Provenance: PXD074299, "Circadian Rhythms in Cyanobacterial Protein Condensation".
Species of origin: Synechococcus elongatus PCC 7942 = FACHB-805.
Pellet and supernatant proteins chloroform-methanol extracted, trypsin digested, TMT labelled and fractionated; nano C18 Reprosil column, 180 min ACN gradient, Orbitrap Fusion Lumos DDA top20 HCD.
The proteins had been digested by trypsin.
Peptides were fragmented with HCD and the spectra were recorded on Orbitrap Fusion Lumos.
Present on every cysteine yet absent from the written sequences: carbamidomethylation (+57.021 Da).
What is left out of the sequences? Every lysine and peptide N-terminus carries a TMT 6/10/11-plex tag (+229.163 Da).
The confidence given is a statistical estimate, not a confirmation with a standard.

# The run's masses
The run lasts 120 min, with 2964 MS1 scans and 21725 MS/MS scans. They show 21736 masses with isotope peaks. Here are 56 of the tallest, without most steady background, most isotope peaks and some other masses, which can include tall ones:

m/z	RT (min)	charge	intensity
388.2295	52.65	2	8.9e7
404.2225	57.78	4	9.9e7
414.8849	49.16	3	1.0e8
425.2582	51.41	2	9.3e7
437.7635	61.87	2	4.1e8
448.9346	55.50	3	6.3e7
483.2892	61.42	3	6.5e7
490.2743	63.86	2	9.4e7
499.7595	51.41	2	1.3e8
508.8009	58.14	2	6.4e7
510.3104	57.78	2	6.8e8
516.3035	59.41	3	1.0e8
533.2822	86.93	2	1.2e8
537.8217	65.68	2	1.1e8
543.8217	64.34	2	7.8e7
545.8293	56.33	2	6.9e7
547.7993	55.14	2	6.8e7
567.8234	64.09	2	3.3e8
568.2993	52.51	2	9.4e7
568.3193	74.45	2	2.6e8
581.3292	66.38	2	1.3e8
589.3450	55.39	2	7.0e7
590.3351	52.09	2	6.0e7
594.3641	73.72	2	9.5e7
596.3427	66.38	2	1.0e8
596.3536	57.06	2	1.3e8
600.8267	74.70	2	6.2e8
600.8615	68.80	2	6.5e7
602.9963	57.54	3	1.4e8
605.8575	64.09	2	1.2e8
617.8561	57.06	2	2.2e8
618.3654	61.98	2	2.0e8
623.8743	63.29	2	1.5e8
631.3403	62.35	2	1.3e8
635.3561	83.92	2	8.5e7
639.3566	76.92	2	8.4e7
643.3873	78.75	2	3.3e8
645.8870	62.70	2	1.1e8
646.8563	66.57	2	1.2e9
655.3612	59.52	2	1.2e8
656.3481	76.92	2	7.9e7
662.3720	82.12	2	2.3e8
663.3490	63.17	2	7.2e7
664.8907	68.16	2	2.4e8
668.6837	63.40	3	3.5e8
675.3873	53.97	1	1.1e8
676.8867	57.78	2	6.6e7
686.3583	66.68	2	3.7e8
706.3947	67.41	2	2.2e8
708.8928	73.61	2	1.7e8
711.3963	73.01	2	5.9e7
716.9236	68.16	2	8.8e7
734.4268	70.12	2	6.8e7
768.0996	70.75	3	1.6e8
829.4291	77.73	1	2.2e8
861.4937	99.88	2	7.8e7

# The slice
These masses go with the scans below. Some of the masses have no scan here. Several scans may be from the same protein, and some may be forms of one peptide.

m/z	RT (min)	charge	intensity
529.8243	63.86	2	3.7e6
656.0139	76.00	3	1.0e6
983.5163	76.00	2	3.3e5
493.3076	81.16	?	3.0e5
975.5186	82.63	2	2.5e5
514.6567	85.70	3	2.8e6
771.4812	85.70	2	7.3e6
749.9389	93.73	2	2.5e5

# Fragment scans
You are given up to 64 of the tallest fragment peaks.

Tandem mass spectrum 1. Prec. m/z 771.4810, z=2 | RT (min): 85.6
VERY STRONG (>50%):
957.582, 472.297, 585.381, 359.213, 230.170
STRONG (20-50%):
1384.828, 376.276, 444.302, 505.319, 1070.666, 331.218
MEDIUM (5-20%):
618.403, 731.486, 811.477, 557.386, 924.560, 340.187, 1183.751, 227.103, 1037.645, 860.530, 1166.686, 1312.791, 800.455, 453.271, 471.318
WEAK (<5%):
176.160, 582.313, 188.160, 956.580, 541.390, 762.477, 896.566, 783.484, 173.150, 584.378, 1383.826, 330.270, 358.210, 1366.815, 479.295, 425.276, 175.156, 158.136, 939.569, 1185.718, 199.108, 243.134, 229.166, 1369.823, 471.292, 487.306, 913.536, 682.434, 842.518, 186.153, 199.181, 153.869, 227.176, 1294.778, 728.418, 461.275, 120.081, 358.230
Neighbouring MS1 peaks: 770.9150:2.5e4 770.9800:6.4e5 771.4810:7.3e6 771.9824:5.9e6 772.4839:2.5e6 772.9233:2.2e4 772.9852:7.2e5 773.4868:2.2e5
Matched peaks: {"int PE-CO": 199.108, "int IL-CO": 199.181, "int PE": 227.103, "int IL": 227.176, "cleaved tag": 230.170, "int EL": 243.134, "a1": 331.218, "int LPE": 340.187, "b1": 359.213, "y1": 376.276, "a2": 444.302, "int ILPE": 453.271, "b2": 472.297, "y6 2+": 479.295, "y2-H2O": 487.306, "y2": 505.319, "a3": 557.386, "int PELLE": 582.313, "b3": 585.381, "y3": 618.403, "b4": 682.434, "y4": 731.486, "precursor-H2O 2+": 762.477, "a5": 783.484, "b5": 811.477, "y5-H2O": 842.518, "y5": 860.530, "a6": 896.566, "b6": 924.560, "y6-H2O": 939.569, "y6": 957.582, "b7": 1037.645, "y7": 1070.666, "b8": 1166.686, "y8": 1183.751}
Call: EILPELLEK
Confidence: 99%
Protein: Aspartyl/glutamyl-tRNA(Asn/Gln) amidotransferase subunit B (gatB, Q31S19)

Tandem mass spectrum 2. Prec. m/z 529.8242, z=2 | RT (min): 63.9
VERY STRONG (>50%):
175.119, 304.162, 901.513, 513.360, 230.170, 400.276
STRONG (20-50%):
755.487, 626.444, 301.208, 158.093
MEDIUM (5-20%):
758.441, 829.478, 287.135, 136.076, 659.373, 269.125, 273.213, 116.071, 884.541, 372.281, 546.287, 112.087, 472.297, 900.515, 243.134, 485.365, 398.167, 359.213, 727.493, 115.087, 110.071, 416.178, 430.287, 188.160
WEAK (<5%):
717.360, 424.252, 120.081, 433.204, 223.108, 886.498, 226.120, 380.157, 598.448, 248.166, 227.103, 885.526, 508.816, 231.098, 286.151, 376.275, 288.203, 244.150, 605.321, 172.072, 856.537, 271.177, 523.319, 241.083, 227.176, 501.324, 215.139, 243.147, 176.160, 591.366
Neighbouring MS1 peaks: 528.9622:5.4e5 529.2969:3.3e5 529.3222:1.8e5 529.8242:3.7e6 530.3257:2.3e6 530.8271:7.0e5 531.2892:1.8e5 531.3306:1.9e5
Matched peaks: {"imm(R-NH3)": 112.087, "y1-NH3": 158.093, "y1": 175.119, "int LE-CO": 215.139, "int IL": 227.176, "cleaved tag": 230.170, "int LE": 243.134, "a1": 273.213, "y2-H2O": 286.151, "y2-NH3": 287.135, "b1": 301.208, "y2": 304.162, "a2": 372.281, "b2": 400.276, "y3-NH3": 416.178, "y3": 433.204, "a3": 485.365, "b3": 513.360, "y4": 546.287, "a4": 598.448, "b4": 626.444, "y5": 659.373, "a5": 727.493, "b5": 755.487, "y6": 758.441}
Call: AVILEER
Confidence: 99%
Protein: Zinc protease protein (Synpcc7942_0376, Q31RB1)

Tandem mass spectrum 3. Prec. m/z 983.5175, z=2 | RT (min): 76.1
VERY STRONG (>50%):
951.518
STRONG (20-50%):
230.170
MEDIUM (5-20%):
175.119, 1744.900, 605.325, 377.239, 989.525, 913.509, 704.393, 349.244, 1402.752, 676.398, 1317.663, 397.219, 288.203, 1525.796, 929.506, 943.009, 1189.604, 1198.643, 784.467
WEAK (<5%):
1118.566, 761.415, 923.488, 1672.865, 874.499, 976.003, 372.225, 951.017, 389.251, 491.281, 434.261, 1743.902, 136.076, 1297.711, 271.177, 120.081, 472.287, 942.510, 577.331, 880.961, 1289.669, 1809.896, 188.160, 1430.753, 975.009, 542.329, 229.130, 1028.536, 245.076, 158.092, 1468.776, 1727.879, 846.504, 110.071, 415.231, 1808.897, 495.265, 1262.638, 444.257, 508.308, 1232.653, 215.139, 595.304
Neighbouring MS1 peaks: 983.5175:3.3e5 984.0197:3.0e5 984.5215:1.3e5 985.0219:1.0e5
Matched peaks: {"imm(F)": 120.081, "y1-NH3": 158.092, "y1": 175.119, "cleaved tag": 230.170, "y2-NH3": 271.177, "y2": 288.203, "a1": 349.244, "y3-NH3": 372.225, "b1": 377.239, "y3": 389.251, "b2": 434.261, "y4-CH4SO": 472.287, "b3": 491.281, "a4": 577.331, "b4": 605.325, "a5": 676.398, "b5": 704.393, "b6": 761.415, "y7-CH4SO": 784.467, "a7": 846.504, "b7": 874.499, "y8-CH4SO": 913.509, "precursor-CH4SO 2+": 951.518, "precursor-NH3 2+": 975.009, "b8": 989.525, "y9-CH4SO": 1028.536, "b9": 1118.566, "b10": 1189.604, "y11-CH4SO": 1198.643, "y11": 1262.638, "a11": 1289.669, "y12-CH4SO": 1297.711, "b11": 1317.663, "a12": 1402.752, "b12": 1430.753, "y14-CH4SO": 1468.776, "y15-CH4SO": 1525.796}
Call: FGGNVGLDEAQIM[Oxidation]TLR
Confidence: 99%
Protein: Pentapeptide repeat (Synpcc7942_0415, Q31R72)

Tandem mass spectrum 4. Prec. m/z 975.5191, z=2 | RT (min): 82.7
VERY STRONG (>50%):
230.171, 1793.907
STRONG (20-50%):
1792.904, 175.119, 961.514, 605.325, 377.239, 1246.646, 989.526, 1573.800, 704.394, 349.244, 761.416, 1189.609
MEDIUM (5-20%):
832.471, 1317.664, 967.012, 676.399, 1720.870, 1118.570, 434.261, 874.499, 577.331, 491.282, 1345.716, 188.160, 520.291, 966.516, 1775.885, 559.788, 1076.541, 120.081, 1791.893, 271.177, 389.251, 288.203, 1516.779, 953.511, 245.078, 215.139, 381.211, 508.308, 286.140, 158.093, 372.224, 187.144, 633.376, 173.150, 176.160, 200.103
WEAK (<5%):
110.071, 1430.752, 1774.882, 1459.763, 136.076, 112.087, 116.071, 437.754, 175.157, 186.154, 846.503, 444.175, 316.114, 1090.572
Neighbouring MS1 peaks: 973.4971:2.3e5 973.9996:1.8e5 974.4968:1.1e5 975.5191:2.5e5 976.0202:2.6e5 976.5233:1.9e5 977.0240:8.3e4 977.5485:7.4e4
Relative to scan 3, this peptide measures about 16.00 Da lighter. Recurring here: scan 3's b8, b9, b10, b11, b12, y1, y2 and y3. Shifted by that mass: that scan's y11 to 1246.646.
Matched peaks: {"imm(R-NH3)": 112.087, "imm(F)": 120.081, "y1-NH3": 158.093, "y1": 175.119, "int TL-CO": 187.144, "int AQ": 200.103, "int TL": 215.139, "cleaved tag": 230.171, "int DE": 245.078, "y2-NH3": 271.177, "int GLD": 286.140, "y2": 288.203, "int DEA": 316.114, "a1": 349.244, "y3-NH3": 372.224, "b1": 377.239, "y3": 389.251, "b2": 434.261, "int DEAQ": 444.175, "b3": 491.282, "y4": 520.291, "a4": 577.331, "b4": 605.325, "y5": 633.376, "a5": 676.399, "b5": 704.394, "b6": 761.416, "y7": 832.471, "a7": 846.503, "b7": 874.499, "y8": 961.514, "precursor-H2O 2+": 966.516, "precursor-NH3 2+": 967.012, "b8": 989.526, "y9": 1076.541, "a9": 1090.572, "b9": 1118.570, "b10": 1189.609, "y11": 1246.646, "b11": 1317.664, "y12": 1345.716, "b12": 1430.752, "y13": 1459.763, "y14": 1516.779, "y15": 1573.800}
Call: FGGNVGLDEAQIMTLR
Confidence: 99%
Protein: Pentapeptide repeat (Synpcc7942_0415, Q31R72)

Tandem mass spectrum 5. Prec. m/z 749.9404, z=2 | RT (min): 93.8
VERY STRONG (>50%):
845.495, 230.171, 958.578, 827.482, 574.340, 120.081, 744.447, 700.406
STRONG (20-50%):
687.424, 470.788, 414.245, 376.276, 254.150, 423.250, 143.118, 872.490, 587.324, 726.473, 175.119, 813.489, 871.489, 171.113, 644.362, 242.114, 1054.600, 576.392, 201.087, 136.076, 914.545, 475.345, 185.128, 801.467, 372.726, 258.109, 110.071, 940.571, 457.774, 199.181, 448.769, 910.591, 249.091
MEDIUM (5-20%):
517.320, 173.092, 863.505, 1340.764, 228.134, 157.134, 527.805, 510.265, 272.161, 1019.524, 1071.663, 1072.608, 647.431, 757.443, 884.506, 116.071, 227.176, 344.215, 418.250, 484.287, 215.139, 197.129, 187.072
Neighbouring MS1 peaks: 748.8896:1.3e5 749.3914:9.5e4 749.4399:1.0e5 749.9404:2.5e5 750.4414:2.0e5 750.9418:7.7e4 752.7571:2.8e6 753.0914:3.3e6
Matched peaks: none
Call: unidentified

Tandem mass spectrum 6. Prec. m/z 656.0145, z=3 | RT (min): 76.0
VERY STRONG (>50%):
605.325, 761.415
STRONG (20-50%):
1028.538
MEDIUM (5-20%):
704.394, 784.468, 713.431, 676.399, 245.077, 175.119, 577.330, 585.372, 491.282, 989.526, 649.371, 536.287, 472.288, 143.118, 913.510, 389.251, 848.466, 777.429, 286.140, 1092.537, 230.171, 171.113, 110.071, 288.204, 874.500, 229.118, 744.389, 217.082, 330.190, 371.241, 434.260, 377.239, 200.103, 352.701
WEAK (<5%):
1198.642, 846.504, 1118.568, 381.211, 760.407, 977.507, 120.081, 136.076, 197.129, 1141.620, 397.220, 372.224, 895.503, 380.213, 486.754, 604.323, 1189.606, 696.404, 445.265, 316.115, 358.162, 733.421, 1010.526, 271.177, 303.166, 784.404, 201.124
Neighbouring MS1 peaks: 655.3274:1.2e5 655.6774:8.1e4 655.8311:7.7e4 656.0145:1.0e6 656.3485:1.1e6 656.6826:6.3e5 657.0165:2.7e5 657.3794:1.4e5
The same neutral mass as scan 3, at another charge and at about the same time. Shared peaks include that scan's b6, b7, b8, b9, b10, y1, y2 and y3.
Matched peaks: {"imm(F)": 120.081, "int GL-CO": 143.118, "int GL": 171.113, "y1": 175.119, "int AQ": 200.103, "int LD-CO": 201.124, "int DE-CO": 217.082, "int LD": 229.118, "cleaved tag": 230.171, "int DE": 245.077, "y2-NH3": 271.177, "int GLD": 286.140, "y2": 288.204, "int DEA": 316.115, "int LDE": 358.162, "y3-H2O": 371.241, "y3-NH3": 372.224, "b1": 377.239, "y6-H2O 2+": 380.213, "y3": 389.251, "b2": 434.260, "y4-CH4SO": 472.288, "b3": 491.282, "y4": 536.287, "a4": 577.330, "y5-CH4SO": 585.372, "b4": 605.325, "y5": 649.371, "a5": 676.399, "b5": 704.394, "y6-CH4SO": 713.431, "a6": 733.421, "b6-NH3": 744.389, "y6-NH3": 760.407, "b6": 761.415, "y6": 777.429, "y7-CH4SO": 784.468, "a7": 846.504, "y7": 848.466, "b7": 874.500, "y8-CH4SO": 913.510, "y8": 977.507, "b8": 989.526, "y9-CH4SO": 1028.538, "y9": 1092.537, "b9": 1118.568, "y10-CH4SO": 1141.620, "b10": 1189.606, "y11-CH4SO": 1198.642}
Call: FGGNVGLDEAQIM[Oxidation]TLR
Confidence: 99%
Protein: Pentapeptide repeat (Synpcc7942_0415, Q31R72)

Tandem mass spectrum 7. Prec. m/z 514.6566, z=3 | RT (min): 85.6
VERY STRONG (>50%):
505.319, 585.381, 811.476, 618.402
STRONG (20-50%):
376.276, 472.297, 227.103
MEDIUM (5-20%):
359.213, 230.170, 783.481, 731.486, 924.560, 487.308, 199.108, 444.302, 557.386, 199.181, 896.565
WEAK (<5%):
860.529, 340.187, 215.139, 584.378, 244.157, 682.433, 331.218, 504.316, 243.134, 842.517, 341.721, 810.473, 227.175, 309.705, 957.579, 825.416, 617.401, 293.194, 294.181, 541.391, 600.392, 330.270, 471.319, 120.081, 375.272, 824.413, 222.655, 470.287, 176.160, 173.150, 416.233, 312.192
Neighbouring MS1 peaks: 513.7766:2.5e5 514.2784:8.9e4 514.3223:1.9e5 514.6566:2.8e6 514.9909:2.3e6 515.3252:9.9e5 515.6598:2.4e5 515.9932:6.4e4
The same neutral mass as scan 1, in a different charge state and at about the same time. Shared peaks include that scan's b5, b6, y1, y2, y3, y4, y5 and y6.
Matched peaks: {"int PE-CO": 199.108, "int IL-CO": 199.181, "int EL-CO": 215.139, "int PE": 227.103, "int IL": 227.175, "cleaved tag": 230.170, "int EL": 243.134, "y2-H2O 2+": 244.157, "y3 2+": 309.705, "a1": 331.218, "int LPE": 340.187, "b1": 359.213, "y1": 376.276, "a2": 444.302, "y6-H2O 2+": 470.287, "b2": 472.297, "y2-H2O": 487.308, "y2": 505.319, "a3": 557.386, "b3": 585.381, "y3-H2O": 600.392, "y3": 618.402, "b4": 682.433, "y4": 731.486, "a5": 783.481, "b5": 811.476, "y5-H2O": 842.517, "y5": 860.529, "a6": 896.565, "b6": 924.560, "y6": 957.579}
Call: EILPELLEK
Confidence: 99%
Protein: Aspartyl/glutamyl-tRNA(Asn/Gln) amidotransferase subunit B (gatB, Q31S19)

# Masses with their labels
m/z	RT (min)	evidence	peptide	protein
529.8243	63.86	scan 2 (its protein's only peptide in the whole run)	AVILEER	Zinc protease protein (Q31RB1) (rests on one peptide)
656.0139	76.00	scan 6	FGGNVGLDEAQIM[Oxidation]TLR	Pentapeptide repeat (Q31R72)
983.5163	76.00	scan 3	FGGNVGLDEAQIM[Oxidation]TLR	Pentapeptide repeat (Q31R72)
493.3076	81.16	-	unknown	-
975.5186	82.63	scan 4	FGGNVGLDEAQIMTLR	Pentapeptide repeat (Q31R72)
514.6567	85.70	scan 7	EILPELLEK	gatB
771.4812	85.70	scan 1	EILPELLEK	gatB
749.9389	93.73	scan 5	unknown	-